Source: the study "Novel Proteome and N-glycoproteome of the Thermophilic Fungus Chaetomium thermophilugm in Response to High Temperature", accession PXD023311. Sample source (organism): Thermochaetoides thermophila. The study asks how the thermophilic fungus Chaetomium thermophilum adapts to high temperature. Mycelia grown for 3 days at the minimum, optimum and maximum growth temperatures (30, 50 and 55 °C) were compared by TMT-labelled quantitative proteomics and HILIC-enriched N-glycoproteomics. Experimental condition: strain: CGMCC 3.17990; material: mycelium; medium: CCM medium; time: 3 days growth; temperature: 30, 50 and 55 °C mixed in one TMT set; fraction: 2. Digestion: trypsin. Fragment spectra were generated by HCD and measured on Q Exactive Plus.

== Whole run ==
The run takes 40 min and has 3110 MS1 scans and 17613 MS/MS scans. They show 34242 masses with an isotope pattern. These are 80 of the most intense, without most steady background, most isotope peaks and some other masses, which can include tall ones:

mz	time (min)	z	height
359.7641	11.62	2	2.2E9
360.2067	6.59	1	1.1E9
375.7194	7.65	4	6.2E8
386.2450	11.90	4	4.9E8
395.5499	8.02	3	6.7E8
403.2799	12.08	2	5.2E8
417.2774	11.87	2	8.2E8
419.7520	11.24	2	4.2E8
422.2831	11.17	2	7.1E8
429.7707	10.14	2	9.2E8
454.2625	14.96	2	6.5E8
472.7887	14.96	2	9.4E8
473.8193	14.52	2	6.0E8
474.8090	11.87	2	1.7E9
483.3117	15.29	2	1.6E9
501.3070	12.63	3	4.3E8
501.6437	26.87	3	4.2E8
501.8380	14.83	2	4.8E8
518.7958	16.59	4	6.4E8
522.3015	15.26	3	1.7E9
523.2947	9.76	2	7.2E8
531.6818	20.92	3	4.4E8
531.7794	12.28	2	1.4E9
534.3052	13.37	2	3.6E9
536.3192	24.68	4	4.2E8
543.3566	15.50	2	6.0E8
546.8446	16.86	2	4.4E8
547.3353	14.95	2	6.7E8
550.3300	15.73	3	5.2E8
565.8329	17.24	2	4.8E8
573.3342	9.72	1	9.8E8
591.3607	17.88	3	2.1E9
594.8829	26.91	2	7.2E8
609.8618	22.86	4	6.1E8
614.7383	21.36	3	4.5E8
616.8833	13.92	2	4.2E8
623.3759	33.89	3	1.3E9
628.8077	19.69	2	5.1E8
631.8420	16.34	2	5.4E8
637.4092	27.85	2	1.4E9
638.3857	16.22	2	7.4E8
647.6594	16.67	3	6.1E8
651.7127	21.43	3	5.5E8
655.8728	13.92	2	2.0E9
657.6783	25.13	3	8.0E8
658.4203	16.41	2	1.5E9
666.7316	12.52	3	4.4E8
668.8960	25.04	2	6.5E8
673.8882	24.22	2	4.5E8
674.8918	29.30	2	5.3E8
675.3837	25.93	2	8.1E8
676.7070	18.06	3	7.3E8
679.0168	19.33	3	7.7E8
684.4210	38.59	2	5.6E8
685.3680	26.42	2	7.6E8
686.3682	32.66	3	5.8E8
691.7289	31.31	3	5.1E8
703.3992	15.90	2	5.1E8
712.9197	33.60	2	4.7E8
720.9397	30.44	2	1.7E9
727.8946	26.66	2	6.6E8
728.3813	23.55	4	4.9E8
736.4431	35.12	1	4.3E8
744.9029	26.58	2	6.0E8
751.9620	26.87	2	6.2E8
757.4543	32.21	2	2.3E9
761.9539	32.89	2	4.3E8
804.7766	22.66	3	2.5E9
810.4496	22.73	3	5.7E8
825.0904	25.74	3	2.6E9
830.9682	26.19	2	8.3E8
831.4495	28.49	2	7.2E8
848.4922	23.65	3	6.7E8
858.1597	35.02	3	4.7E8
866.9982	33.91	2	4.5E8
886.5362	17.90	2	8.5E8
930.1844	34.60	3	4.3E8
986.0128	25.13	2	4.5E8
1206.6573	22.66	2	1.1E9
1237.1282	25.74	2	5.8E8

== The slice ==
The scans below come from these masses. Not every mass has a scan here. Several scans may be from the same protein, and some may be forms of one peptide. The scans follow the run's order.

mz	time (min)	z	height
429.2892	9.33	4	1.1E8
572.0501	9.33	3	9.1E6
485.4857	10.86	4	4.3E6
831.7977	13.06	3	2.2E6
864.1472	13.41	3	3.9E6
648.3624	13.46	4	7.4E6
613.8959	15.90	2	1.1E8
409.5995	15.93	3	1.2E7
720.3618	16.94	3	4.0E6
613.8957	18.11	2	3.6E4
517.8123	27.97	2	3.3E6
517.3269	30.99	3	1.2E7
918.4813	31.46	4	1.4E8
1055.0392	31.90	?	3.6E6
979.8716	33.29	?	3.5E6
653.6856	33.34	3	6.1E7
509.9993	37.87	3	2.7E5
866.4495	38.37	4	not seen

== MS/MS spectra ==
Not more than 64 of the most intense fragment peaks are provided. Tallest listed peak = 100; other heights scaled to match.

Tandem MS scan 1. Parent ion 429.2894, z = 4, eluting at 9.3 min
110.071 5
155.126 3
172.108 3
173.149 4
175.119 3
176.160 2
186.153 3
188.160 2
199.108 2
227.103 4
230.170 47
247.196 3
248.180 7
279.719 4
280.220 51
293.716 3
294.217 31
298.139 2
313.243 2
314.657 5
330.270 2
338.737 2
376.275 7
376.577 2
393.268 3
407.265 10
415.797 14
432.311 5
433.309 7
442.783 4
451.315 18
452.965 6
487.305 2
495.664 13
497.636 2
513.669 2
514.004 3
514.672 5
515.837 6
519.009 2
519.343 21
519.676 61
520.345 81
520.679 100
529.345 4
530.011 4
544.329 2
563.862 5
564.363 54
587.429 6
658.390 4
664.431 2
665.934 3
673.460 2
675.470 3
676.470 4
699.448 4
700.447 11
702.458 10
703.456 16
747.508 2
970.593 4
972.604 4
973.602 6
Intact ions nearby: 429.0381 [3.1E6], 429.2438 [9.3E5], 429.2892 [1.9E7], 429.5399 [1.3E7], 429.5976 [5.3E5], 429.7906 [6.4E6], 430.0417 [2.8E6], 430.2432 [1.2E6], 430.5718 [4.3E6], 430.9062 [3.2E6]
Candidate sequences:
#1 [TMT6plex]-K[TMT6plex]PEAPK[TMT6plex]K[TMT6plex] | 99%
Protein: Elongation factor 1-gamma-like protein (CTHT_0067860, G0SGX0, Chaetomium thermophilum)
Peak identities: 230.170 intact tag; 294.217 b_1²⁺; 298.139 PEA internal; 376.275 y_1; 376.577 y_6³⁺; 407.265 b_3²⁺; 415.797 y_3²⁺; 442.783 b_4²⁺; 451.315 y_4²⁺; 515.837 y_5²⁺; 564.363 y_6²⁺; 587.429 b_1

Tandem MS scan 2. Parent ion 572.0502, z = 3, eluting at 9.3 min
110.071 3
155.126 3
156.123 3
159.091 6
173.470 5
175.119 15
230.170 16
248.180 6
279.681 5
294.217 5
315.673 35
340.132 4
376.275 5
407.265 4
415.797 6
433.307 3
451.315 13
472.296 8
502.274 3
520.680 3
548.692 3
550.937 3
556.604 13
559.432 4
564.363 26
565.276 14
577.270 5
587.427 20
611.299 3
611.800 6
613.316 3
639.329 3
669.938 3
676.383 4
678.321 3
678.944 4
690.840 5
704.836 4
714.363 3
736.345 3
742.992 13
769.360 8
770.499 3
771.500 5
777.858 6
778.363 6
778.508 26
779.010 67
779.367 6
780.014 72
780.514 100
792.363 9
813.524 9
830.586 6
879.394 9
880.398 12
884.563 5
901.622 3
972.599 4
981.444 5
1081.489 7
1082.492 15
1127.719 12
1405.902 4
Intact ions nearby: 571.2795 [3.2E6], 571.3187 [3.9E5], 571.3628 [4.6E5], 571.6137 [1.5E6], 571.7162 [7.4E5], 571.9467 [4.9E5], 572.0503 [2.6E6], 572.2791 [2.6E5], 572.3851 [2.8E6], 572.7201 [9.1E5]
The same neutral mass as scan 1, at another charge and at about the same time. The peaks in common include scan 1's b_1, b_1²⁺, b_3²⁺, y_1, y_3²⁺, y_4²⁺ and y_6²⁺.
Candidate sequences:
#1 [TMT6plex]-K[TMT6plex]PEAPK[TMT6plex]K[TMT6plex] | 80%
#2 none of these | 20%
Protein: Elongation factor 1-gamma-like protein (CTHT_0067860, G0SGX0, Chaetomium thermophilum), if the peptide is right
Peak identities: 230.170 intact tag; 294.217 b_1²⁺; 376.275 y_1; 407.265 b_3²⁺; 415.797 y_3²⁺; 451.315 y_4²⁺; 559.432 a_1; 564.363 y_6²⁺; 587.427 b_1; 669.938 b_6²⁺; 813.524 b_3; 830.586 y_3; 884.563 b_4; 901.622 y_4; 1127.719 y_6
Looks chimeric with: [TMT6plex]-REDTTSGGTSWER, charge 3, m/z 570.95; its peaks: 175.119 y_1; 577.270 y_4; 678.321 y_5; 792.363 y_7; 879.394 y_8; 1081.489 y_10

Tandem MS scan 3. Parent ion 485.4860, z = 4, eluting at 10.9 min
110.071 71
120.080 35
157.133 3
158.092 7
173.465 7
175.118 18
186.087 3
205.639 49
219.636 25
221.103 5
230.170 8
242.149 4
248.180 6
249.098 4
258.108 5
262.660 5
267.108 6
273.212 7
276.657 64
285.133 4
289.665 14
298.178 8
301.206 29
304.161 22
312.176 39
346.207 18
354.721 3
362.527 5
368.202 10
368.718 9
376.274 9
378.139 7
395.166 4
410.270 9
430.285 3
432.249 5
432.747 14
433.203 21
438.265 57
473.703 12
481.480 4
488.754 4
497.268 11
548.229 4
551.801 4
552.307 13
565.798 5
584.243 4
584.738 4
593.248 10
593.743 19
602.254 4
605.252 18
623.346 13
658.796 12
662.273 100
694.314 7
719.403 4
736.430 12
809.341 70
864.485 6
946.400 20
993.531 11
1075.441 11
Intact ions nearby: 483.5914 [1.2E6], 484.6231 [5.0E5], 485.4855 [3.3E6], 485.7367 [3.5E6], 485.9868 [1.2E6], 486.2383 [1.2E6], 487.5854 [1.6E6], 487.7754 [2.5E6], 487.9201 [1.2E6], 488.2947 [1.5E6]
Candidate sequences:
#1 [TMT6plex]-AHNALQEHFGGDEER | 99%
Protein: DUF3824 domain-containing protein (CTHT_0063720, G0SEH0, Chaetomium thermophilum)
Peak identities: 110.071 imm H; 120.080 imm F; 158.092 y_1-NH3; 175.118 y_1; 186.087 NA internal; 219.636 b_2²⁺; 230.170 intact tag; 242.149 LQ internal; 249.098 EH-H2O internal; 258.108 QE internal; 267.108 EH internal; 273.212 a_1; 276.657 b_3²⁺; 285.133 HF internal; 301.206 b_1; 304.161 y_2; 312.176 b_4²⁺; 368.718 b_5²⁺; 395.166 QEH internal; 410.270 a_2; 432.747 b_6²⁺; 433.203 y_3; 438.265 b_2; 473.703 y_8²⁺; 488.754 b_7-NH3²⁺; 497.268 b_7²⁺; 548.229 y_4; 552.307 b_3; 565.798 b_8²⁺; 593.248 y_10-H2O²⁺; 593.743 y_10-NH3²⁺; 602.254 y_10²⁺; 605.252 y_5; 623.346 b_4; 658.796 y_11²⁺; 662.273 y_6; 694.314 y_12²⁺; 719.403 b_5-NH3; 736.430 b_5; 809.341 y_7; 864.485 b_6; 946.400 y_8; 993.531 b_7; 1075.441 y_9

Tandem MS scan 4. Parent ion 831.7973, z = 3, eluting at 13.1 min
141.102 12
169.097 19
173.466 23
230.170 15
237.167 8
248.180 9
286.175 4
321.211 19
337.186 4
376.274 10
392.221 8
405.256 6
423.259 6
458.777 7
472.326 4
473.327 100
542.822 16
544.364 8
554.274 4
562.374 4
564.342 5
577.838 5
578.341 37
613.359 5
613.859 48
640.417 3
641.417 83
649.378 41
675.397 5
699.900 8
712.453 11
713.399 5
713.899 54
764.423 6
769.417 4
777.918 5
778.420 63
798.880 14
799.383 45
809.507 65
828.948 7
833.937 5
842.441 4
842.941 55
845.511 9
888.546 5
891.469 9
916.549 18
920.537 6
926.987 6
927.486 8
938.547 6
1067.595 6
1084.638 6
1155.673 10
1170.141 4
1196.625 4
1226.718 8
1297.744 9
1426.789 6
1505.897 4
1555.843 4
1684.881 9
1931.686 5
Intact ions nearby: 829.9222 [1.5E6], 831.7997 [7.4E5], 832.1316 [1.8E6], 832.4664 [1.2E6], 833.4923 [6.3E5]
Candidate sequences:
#1 [TMT6plex]-K[TMT6plex]EEAPAAAAEEEPAPAPK[TMT6plex] | 99%
Protein: Elongation factor 1-gamma-like protein (CTHT_0067860, G0SGX0, Chaetomium thermophilum)
Peak identities: 141.102 AP-CO internal; 169.097 AP internal; 230.170 intact tag; 237.167 y_2²⁺; 321.211 y_4²⁺; 337.186 PAPA internal; 376.274 y_1; 405.256 y_6²⁺; 423.259 b_3²⁺; 458.777 b_4²⁺; 473.327 y_2; 542.822 b_6²⁺; 544.364 y_3; 578.341 b_7²⁺; 613.859 b_8²⁺; 641.417 y_4; 649.378 b_9²⁺; 712.453 y_5; 713.899 b_10²⁺; 769.417 b_11-H2O²⁺; 778.420 b_11²⁺; 809.507 y_6; 833.937 b_12-H2O²⁺; 842.941 b_12²⁺; 845.511 b_3; 891.469 b_13²⁺; 916.549 b_4; 920.537 y_7-H2O; 926.987 b_14²⁺; 927.486 b_14²⁺ iso1; 938.547 y_7; 1067.595 y_8; 1084.638 b_6; 1155.673 b_7; 1196.625 y_9; 1226.718 b_8; 1297.744 b_9; 1426.789 b_10; 1555.843 b_11; 1684.881 b_12

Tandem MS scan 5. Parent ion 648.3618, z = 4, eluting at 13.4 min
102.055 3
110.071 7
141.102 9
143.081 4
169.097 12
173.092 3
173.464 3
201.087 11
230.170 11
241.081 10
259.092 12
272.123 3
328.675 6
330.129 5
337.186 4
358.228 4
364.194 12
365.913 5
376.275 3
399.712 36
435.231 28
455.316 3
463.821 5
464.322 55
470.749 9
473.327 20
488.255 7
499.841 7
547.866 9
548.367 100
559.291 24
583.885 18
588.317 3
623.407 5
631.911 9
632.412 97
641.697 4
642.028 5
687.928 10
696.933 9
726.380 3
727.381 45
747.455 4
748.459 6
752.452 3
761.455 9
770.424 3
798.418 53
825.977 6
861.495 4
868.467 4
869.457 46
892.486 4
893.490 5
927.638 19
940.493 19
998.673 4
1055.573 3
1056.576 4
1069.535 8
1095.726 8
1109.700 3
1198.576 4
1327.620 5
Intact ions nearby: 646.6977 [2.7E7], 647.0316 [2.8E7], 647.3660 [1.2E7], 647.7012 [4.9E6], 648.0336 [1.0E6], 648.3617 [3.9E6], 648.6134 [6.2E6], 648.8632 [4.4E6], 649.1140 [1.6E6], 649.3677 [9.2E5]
Candidate sequences:
#1 [TMT6plex]-EEAPAAAAEEEPAPAPK[TMT6plex]PK[TMT6plex] | 99%
Protein: Elongation factor 1-gamma-like protein (CTHT_0067860, G0SGX0, Chaetomium thermophilum)
Peak identities: 102.055 imm E; 141.102 AP-CO internal; 143.081 AA internal; 169.097 AP internal; 173.092 EA-CO internal; 201.087 EA internal; 230.170 intact tag; 241.081 EE-H2O internal; 259.092 EE internal; 272.123 AAE internal; 330.129 AEE internal; 337.186 PAPA internal; 365.913 y_6³⁺; 376.275 y_1; 455.316 y_2-H2O; 464.322 y_4²⁺; 473.327 y_2; 488.255 b_2; 499.841 y_5²⁺; 548.367 y_6²⁺; 559.291 b_3; 583.885 y_7²⁺; 623.407 PAPK[TMT6plex] internal; 632.412 y_8²⁺; 687.928 y_9-H2O²⁺; 696.933 y_9²⁺; 727.381 b_5; 752.452 y_10-H2O²⁺; 761.455 y_10²⁺; 770.424 a_6; 798.418 b_6; 825.977 y_11²⁺; 861.495 y_12²⁺; 869.457 b_7; 927.638 y_4; 940.493 b_8; 998.673 y_5; 1069.535 b_9; 1095.726 y_6; 1198.576 b_10; 1327.620 b_11

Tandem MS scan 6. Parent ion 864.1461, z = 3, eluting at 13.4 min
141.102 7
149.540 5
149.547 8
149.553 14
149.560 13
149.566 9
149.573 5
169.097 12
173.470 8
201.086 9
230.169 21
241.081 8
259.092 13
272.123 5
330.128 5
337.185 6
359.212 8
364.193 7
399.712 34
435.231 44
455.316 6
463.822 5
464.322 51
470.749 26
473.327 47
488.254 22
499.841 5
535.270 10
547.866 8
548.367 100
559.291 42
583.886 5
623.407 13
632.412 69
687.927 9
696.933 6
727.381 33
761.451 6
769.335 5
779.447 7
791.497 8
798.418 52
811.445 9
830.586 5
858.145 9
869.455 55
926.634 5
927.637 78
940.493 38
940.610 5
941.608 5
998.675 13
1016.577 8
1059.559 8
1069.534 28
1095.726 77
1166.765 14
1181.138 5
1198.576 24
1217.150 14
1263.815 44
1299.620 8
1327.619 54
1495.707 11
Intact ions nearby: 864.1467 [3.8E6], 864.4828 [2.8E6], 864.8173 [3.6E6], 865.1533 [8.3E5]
Same neutral mass as scan 5, in a different charge state and at about the same time. Recurring here: that scan's y_5, y_5²⁺, y_6, y_6²⁺, y_7²⁺, y_8²⁺, y_9²⁺ and y_10²⁺.
Candidate sequences:
#1 [TMT6plex]-EEAPAAAAEEEPAPAPK[TMT6plex]PK[TMT6plex] | 99%
Protein: Elongation factor 1-gamma-like protein (CTHT_0067860, G0SGX0, Chaetomium thermophilum)
Peak identities: 141.102 AP-CO internal; 169.097 AP internal; 201.086 EA internal; 230.169 intact tag; 241.081 EE-H2O internal; 259.092 EE internal; 272.123 AAE internal; 330.128 AEE internal; 337.185 PAPA internal; 359.212 b_1; 455.316 y_2-H2O; 464.322 y_4²⁺; 473.327 y_2; 488.254 b_2; 499.841 y_5²⁺; 548.367 y_6²⁺; 559.291 b_3; 583.886 y_7²⁺; 623.407 PAPK[TMT6plex] internal; 632.412 y_8²⁺; 687.927 y_9-H2O²⁺; 696.933 y_9²⁺; 727.381 b_5; 761.451 y_10²⁺; 791.497 PAPAPK[TMT6plex] internal; 798.418 b_6; 830.586 y_3; 858.145 p-H2O³⁺; 869.455 b_7; 927.637 y_4; 940.493 b_8; 998.675 y_5; 1016.577 y_16²⁺; 1059.559 b_17²⁺; 1069.534 b_9; 1095.726 y_6; 1166.765 y_7; 1198.576 b_10; 1263.815 y_8; 1299.620 a_11; 1327.619 b_11; 1495.707 b_13

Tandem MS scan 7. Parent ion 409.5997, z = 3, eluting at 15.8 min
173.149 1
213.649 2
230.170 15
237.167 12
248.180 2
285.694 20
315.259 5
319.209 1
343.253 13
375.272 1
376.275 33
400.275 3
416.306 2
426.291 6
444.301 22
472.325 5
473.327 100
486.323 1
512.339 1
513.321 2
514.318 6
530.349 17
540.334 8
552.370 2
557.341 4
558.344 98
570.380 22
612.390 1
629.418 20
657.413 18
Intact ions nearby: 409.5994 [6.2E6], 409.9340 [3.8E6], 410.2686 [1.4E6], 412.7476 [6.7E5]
Candidate sequences:
#1 [TMT6plex]-LTNVPPK[TMT6plex] | 98%
Protein: Elongation factor 1-gamma-like protein (CTHT_0067860, G0SGX0, Chaetomium thermophilum)
Peak identities: 230.170 intact tag; 237.167 y_2²⁺; 285.694 y_3²⁺; 315.259 a_1; 343.253 b_1; 376.275 y_1; 416.306 a_2; 426.291 b_2-H2O; 444.301 b_2; 473.327 y_2; 530.349 a_3; 540.334 b_3-H2O; 552.370 y_3-H2O; 558.344 b_3; 570.380 y_3; 629.418 a_4; 657.413 b_4

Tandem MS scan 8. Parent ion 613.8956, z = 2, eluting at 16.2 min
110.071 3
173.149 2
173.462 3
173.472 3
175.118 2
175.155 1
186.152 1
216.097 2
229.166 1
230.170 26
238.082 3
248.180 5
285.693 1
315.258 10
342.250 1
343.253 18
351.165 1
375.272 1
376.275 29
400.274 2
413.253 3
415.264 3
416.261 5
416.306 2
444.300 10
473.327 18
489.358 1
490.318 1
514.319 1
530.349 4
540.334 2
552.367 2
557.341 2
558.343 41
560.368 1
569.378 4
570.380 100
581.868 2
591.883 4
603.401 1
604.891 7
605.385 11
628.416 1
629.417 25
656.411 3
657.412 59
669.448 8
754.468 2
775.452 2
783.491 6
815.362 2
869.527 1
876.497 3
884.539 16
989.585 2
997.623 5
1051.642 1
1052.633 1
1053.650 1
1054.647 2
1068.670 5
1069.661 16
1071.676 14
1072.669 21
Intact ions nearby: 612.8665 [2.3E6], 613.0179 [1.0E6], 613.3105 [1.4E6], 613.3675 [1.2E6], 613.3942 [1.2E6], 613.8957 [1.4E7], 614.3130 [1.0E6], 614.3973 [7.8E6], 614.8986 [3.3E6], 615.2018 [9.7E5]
Same neutral mass as scan 7, at another charge and at about the same time. The peaks in common include that scan's b_1, b_2, b_3, b_4, y_1, y_2 and y_3.
Candidate sequences:
#1 [TMT6plex]-LTNVPPK[TMT6plex] | 99%
Protein: Elongation factor 1-gamma-like protein (CTHT_0067860, G0SGX0, Chaetomium thermophilum)
Peak identities: 216.097 TN internal; 230.170 intact tag; 315.258 a_1; 343.253 b_1; 376.275 y_1; 416.306 a_2; 444.300 b_2; 473.327 y_2; 530.349 a_3; 540.334 b_3-H2O; 552.367 y_3-H2O; 558.343 b_3; 570.380 y_3; 604.891 p-H2O²⁺; 605.385 p-NH3²⁺; 629.417 a_4; 657.412 b_4; 669.448 y_4; 754.468 b_5; 783.491 y_5; 884.539 y_6

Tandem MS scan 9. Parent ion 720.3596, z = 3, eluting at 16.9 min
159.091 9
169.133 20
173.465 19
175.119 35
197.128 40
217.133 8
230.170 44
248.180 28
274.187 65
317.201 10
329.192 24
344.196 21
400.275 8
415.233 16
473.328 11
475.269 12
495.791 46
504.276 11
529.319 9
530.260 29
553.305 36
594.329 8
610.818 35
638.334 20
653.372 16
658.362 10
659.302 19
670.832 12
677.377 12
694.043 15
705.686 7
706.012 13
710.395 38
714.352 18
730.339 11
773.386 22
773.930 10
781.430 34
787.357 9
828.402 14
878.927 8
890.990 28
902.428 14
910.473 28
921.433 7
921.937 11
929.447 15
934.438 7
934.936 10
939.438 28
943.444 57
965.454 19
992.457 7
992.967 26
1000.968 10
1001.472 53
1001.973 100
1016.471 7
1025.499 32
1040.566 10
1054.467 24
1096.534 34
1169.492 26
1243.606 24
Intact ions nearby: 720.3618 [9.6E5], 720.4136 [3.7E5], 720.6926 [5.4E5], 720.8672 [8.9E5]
Candidate sequences:
#1 [TMT6plex]-SGTYWDDDK[TMT6plex]ETEVR | 99%
Protein: DUF3824 domain-containing protein (CTHT_0063720, G0SEH0, Chaetomium thermophilum)
Peak identities: 159.091 imm W; 175.119 y_1; 230.170 intact tag; 274.187 y_2; 317.201 b_1; 475.269 b_3; 495.791 y_6²⁺; 504.276 y_4; 553.305 y_7²⁺; 610.818 y_8²⁺; 638.334 b_4; 714.352 p-H2O³⁺; 828.402 b_10²⁺; 878.927 b_11²⁺; 921.433 b_6-H2O; 921.937 y_13²⁺; 934.438 b_12-H2O²⁺; 934.936 b_12-NH3²⁺; 939.438 b_6; 943.444 b_12²⁺; 1054.467 b_7; 1169.492 b_8

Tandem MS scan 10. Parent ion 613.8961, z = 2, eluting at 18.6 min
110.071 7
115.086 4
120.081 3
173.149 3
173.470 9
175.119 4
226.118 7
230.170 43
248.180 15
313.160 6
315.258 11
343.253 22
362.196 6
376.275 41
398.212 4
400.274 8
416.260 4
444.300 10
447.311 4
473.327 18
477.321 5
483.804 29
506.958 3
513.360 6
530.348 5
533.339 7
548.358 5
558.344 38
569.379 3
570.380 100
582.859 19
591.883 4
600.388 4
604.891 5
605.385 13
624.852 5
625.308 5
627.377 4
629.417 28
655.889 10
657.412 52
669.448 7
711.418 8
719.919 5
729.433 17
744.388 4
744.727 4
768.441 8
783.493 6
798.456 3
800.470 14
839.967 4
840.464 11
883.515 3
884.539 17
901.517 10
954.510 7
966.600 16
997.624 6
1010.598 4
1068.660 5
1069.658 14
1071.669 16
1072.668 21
Same neutral mass as scan 7, in a different charge state, but 3 min later. Shared peaks include that scan's b_1, b_2, b_3, b_4, y_1, y_2 and y_3.
Candidate sequences:
#1 [TMT6plex]-LTNVPPK[TMT6plex] | 99%
Protein: Elongation factor 1-gamma-like protein (CTHT_0067860, G0SGX0, Chaetomium thermophilum)
Peak identities: 230.170 intact tag; 315.258 a_1; 343.253 b_1; 376.275 y_1; 444.300 b_2; 473.327 y_2; 530.348 a_3; 558.344 b_3; 570.380 y_3; 604.891 p-H2O²⁺; 605.385 p-NH3²⁺; 629.417 a_4; 657.412 b_4; 669.448 y_4; 783.493 y_5; 884.539 y_6

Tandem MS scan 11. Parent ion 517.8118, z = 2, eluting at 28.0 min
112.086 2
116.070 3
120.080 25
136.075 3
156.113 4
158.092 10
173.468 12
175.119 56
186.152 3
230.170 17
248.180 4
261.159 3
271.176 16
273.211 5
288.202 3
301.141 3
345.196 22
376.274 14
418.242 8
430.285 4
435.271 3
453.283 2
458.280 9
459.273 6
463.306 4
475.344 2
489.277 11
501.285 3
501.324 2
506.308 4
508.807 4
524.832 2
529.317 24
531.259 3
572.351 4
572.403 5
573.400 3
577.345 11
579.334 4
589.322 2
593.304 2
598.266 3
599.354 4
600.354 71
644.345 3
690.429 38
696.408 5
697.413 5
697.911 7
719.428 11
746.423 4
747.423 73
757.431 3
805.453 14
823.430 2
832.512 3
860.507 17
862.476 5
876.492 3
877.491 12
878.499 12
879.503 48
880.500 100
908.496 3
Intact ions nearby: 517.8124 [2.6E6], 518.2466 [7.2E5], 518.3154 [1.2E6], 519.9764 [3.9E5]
Candidate sequences:
#1 [TMT6plex]-DIAAFLR | 99%
Protein: VWFA domain-containing protein (CTHT_0045010, G0S993, Chaetomium thermophilum)
Peak identities: 112.086 imm R-NH3; 120.080 imm F; 158.092 y_1-NH3; 175.119 y_1; 230.170 intact tag; 261.159 FL internal; 271.176 y_2-NH3; 288.202 y_2; 345.196 b_1; 418.242 y_3-NH3; 430.285 a_2; 435.271 y_3; 458.280 b_2; 489.277 y_4-NH3; 501.324 a_3; 506.308 y_4; 508.807 p-H2O²⁺; 529.317 b_3; 577.345 y_5; 600.354 b_4; 690.429 y_6; 719.428 a_5; 747.423 b_5; 832.512 a_6; 860.507 b_6

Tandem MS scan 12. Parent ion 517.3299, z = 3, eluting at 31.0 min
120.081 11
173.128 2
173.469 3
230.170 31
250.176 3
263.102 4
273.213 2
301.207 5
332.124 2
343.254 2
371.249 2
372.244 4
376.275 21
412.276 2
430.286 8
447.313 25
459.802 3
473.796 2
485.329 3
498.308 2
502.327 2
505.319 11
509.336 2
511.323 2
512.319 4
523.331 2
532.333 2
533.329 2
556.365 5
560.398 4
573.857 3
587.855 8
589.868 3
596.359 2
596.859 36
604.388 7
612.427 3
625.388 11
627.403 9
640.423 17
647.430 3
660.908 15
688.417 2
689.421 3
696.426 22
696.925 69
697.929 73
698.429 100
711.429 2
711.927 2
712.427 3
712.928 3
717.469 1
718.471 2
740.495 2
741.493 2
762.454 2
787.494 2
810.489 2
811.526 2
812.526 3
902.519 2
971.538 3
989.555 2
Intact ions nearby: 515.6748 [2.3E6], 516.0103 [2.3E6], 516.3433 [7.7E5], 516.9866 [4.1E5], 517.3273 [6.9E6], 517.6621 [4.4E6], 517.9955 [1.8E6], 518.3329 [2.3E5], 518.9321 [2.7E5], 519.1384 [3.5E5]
Candidate sequences: no reliable match

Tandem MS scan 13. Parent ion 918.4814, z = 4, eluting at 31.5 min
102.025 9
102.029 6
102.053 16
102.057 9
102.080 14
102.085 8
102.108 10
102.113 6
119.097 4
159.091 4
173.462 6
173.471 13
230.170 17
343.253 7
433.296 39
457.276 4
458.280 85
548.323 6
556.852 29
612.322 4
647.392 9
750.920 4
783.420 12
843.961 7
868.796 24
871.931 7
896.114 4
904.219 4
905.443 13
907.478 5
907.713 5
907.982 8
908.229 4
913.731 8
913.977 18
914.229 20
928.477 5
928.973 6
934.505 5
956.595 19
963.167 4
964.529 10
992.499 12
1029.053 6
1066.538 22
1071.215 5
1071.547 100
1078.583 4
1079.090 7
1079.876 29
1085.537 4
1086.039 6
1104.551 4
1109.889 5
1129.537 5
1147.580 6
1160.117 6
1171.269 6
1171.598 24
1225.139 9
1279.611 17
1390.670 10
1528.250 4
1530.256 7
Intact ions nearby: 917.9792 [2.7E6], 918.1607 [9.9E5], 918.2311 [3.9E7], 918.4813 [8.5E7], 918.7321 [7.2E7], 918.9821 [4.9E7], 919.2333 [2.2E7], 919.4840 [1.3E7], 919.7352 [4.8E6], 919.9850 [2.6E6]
Candidate sequences:
#1 [TMT6plex]-LDPNNPADREYVELQWSWDRPLVVDGK[TMT6plex] with an M+1 precursor | 99%
Protein: Elongation factor 1-gamma-like protein (CTHT_0067860, G0SGX0, Chaetomium thermophilum)
Peak identities: 159.091 imm W; 230.170 intact tag; 343.253 b_1; 433.296 y_2; 458.280 b_2; 548.323 y_3; 556.852 y_8²⁺; 647.392 y_4; 750.920 y_11²⁺; 783.420 b_5; 843.961 y_12²⁺; 868.796 y_19³⁺; 871.931 b_13²⁺; 905.443 b_20³⁺; 907.982 y_13²⁺; 913.731 p-H2O⁴⁺; 913.977 p-NH3⁴⁺; 914.229 p-NH3⁴⁺ iso1; 928.477 b_14²⁺; 928.973 b_14²⁺ iso1; 956.595 y_7; 963.167 y_22³⁺; 964.529 y_14²⁺; 992.499 b_15²⁺; 1029.053 y_15²⁺; 1066.538 b_8; 1071.547 y_25³⁺; 1078.583 y_16²⁺; 1079.090 y_16²⁺ iso1; 1079.876 b_25³⁺; 1085.537 b_16²⁺; 1086.039 b_16²⁺ iso1; 1109.889 y_26³⁺; 1160.117 y_17²⁺; 1279.611 b_19²⁺

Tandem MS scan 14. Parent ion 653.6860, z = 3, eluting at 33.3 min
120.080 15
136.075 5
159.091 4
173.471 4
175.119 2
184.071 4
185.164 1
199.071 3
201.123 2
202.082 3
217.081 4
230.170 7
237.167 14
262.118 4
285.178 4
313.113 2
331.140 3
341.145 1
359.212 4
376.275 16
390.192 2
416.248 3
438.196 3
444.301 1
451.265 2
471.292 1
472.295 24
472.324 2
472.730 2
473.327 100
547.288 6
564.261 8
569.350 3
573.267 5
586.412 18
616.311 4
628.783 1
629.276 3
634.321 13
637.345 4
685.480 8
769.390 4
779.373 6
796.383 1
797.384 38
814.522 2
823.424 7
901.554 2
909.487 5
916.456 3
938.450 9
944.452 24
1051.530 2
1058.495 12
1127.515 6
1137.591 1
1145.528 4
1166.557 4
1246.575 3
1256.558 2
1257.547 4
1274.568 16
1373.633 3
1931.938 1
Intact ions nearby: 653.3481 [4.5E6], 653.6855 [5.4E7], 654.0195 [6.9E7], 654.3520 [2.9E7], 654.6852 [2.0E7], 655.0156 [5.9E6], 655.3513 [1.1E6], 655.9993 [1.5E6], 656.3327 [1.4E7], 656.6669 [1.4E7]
Candidate sequences:
#1 [TMT6plex]-WMSYFNSEVLPK[TMT6plex] | 99%
Protein: Elongation factor 1-gamma-like protein (CTHT_0067860, G0SGX0, Chaetomium thermophilum)
Peak identities: 120.080 imm F; 136.075 imm Y; 159.091 imm W; 184.071 NS-H2O internal; 199.071 SE-H2O internal; 202.082 NS internal; 217.081 SE internal; 230.170 intact tag; 237.167 y_2²⁺; 262.118 FN internal; 376.275 y_1; 416.248 b_1; 473.327 y_2; 547.288 b_2; 586.412 y_3; 616.311 b_3-H2O; 634.321 b_3; 685.480 y_4; 769.390 a_4; 779.373 b_4-H2O; 797.384 b_4; 814.522 y_5; 901.554 y_6; 916.456 a_5; 944.452 b_5; 1058.495 b_6; 1127.515 b_7-H2O; 1145.528 b_7; 1246.575 a_8; 1256.558 b_8-H2O; 1257.547 b_8-NH3; 1274.568 b_8; 1373.633 b_9
Looks chimeric with: [TMT6plex]-ELPPQDIDWWYIR, charge 3, m/z 654.01; its peaks: 175.119 y_1; 451.265 y_3; 472.295 b_2; 569.350 b_3; 637.345 y_4; 823.424 y_5; 909.487 b_6; 938.450 y_6; 1051.530 y_7; 1137.591 b_8; 1166.557 y_8

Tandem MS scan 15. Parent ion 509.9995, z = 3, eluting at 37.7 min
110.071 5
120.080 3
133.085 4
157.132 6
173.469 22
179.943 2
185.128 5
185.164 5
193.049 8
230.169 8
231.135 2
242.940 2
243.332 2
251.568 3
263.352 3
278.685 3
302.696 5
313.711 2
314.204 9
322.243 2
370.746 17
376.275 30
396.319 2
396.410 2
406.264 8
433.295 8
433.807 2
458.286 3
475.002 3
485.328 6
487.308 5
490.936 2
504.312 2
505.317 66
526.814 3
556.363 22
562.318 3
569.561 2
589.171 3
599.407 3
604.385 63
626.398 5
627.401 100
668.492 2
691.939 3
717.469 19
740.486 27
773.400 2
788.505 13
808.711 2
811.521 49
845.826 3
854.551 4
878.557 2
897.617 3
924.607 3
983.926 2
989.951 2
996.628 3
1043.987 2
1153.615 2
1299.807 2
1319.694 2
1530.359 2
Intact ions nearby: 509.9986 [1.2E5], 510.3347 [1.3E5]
Candidate sequences:
#1 [TMT6plex]-AALAAIAIVEK[TMT6plex] | 99%
Protein: Elongation factor 1-gamma-like protein (CTHT_0067860, G0SGX0, Chaetomium thermophilum)
Peak identities: 157.132 AL-CO internal; 185.128 AL internal; 230.169 intact tag; 302.696 y_3²⁺; 376.275 y_1; 485.328 b_3; 487.308 y_2-H2O; 505.317 y_2; 556.363 b_4; 599.407 a_5; 604.385 y_3; 627.401 b_5; 717.469 y_4; 740.486 b_6; 788.505 y_5; 811.521 b_7; 924.607 b_8

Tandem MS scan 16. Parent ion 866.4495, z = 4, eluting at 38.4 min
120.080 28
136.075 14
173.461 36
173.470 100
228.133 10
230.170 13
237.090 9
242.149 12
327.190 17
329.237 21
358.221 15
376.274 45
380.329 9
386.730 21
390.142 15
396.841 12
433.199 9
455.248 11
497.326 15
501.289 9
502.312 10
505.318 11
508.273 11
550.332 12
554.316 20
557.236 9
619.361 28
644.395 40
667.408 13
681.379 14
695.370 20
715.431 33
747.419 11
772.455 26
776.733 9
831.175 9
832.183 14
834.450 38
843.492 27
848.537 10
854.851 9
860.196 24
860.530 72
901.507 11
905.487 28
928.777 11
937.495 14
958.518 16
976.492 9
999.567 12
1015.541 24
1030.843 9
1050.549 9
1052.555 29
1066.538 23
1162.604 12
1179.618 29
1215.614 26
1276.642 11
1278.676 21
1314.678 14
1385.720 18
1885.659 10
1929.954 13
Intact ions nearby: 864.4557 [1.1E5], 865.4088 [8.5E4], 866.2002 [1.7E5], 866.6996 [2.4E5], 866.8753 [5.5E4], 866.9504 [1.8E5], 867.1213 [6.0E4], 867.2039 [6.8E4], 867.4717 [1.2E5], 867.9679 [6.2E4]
Candidate sequences:
#1 [TMT6plex]-VPAFAGADGFNLTEC[Carbamidomethyl]IAIAVYFASQNEK[TMT6plex] with an M+1 precursor | 99%
Protein: Elongation factor 1-gamma-like protein (CTHT_0067860, G0SGX0, Chaetomium thermophilum)
Peak identities: 120.080 imm F; 136.075 imm Y; 228.133 NL internal; 230.170 intact tag; 329.237 b_1; 376.274 y_1; 497.326 b_3; 505.318 y_2; 619.361 y_3; 644.395 b_4; 715.431 b_5; 747.419 y_4; 772.455 b_6; 834.450 y_5; 843.492 b_7; 905.487 y_6; 958.518 b_8; 1015.541 b_9; 1052.555 y_7; 1162.604 b_10; 1215.614 y_8; 1276.642 b_11; 1314.678 y_9; 1385.720 y_10

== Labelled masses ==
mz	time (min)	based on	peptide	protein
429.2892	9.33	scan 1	[TMT6plex]-K[TMT6plex]PEAPK[TMT6plex]K[TMT6plex]	Elongation factor 1-gamma-like protein (G0SGX0)
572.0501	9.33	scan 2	[TMT6plex]-K[TMT6plex]PEAPK[TMT6plex]K[TMT6plex] (uncertain)	Elongation factor 1-gamma-like protein (G0SGX0), if the peptide is right
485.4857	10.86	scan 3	[TMT6plex]-AHNALQEHFGGDEER	DUF3824 domain-containing protein (G0SEH0)
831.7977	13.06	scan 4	[TMT6plex]-K[TMT6plex]EEAPAAAAEEEPAPAPK[TMT6plex]	Elongation factor 1-gamma-like protein (G0SGX0)
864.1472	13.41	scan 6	[TMT6plex]-EEAPAAAAEEEPAPAPK[TMT6plex]PK[TMT6plex]	Elongation factor 1-gamma-like protein (G0SGX0)
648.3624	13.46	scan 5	[TMT6plex]-EEAPAAAAEEEPAPAPK[TMT6plex]PK[TMT6plex]	Elongation factor 1-gamma-like protein (G0SGX0)
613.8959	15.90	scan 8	[TMT6plex]-LTNVPPK[TMT6plex]	Elongation factor 1-gamma-like protein (G0SGX0)
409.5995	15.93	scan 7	[TMT6plex]-LTNVPPK[TMT6plex]	Elongation factor 1-gamma-like protein (G0SGX0)
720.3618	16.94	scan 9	[TMT6plex]-SGTYWDDDK[TMT6plex]ETEVR	DUF3824 domain-containing protein (G0SEH0)
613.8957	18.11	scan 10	[TMT6plex]-LTNVPPK[TMT6plex]	Elongation factor 1-gamma-like protein (G0SGX0)
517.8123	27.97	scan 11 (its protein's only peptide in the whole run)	[TMT6plex]-DIAAFLR	VWFA domain-containing protein (G0S993) (rests on one peptide)
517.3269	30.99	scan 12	unassigned	-
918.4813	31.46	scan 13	[TMT6plex]-LDPNNPADREYVELQWSWDRPLVVDGK[TMT6plex] with an M+1 precursor	Elongation factor 1-gamma-like protein (G0SGX0)
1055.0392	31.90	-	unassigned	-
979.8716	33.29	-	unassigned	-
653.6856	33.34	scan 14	[TMT6plex]-WMSYFNSEVLPK[TMT6plex]	Elongation factor 1-gamma-like protein (G0SGX0)
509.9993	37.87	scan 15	[TMT6plex]-AALAAIAIVEK[TMT6plex]	Elongation factor 1-gamma-like protein (G0SGX0)
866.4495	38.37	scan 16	[TMT6plex]-VPAFAGADGFNLTEC[Carbamidomethyl]IAIAVYFASQNEK[TMT6plex] with an M+1 precursor	Elongation factor 1-gamma-like protein (G0SGX0)

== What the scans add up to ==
- Scans 1, 4, 5, 6, 7, 8, 10, 13, 14, 15 and 16: 8 peptides of Elongation factor 1-gamma-like protein (CTHT_0067860, G0SGX0, Chaetomium thermophilum). These scans cover residues 52-79, 96-107, 132-142, 213-226, 235-254 and 376-402 of its 413 residues. Scan 2 may belong here too.
- Scans 3 and 9: 2 peptides of DUF3824 domain-containing protein (CTHT_0063720, G0SEH0, Chaetomium thermophilum). These scans cover residues 158-171 and 403-417 of its 1182 residues.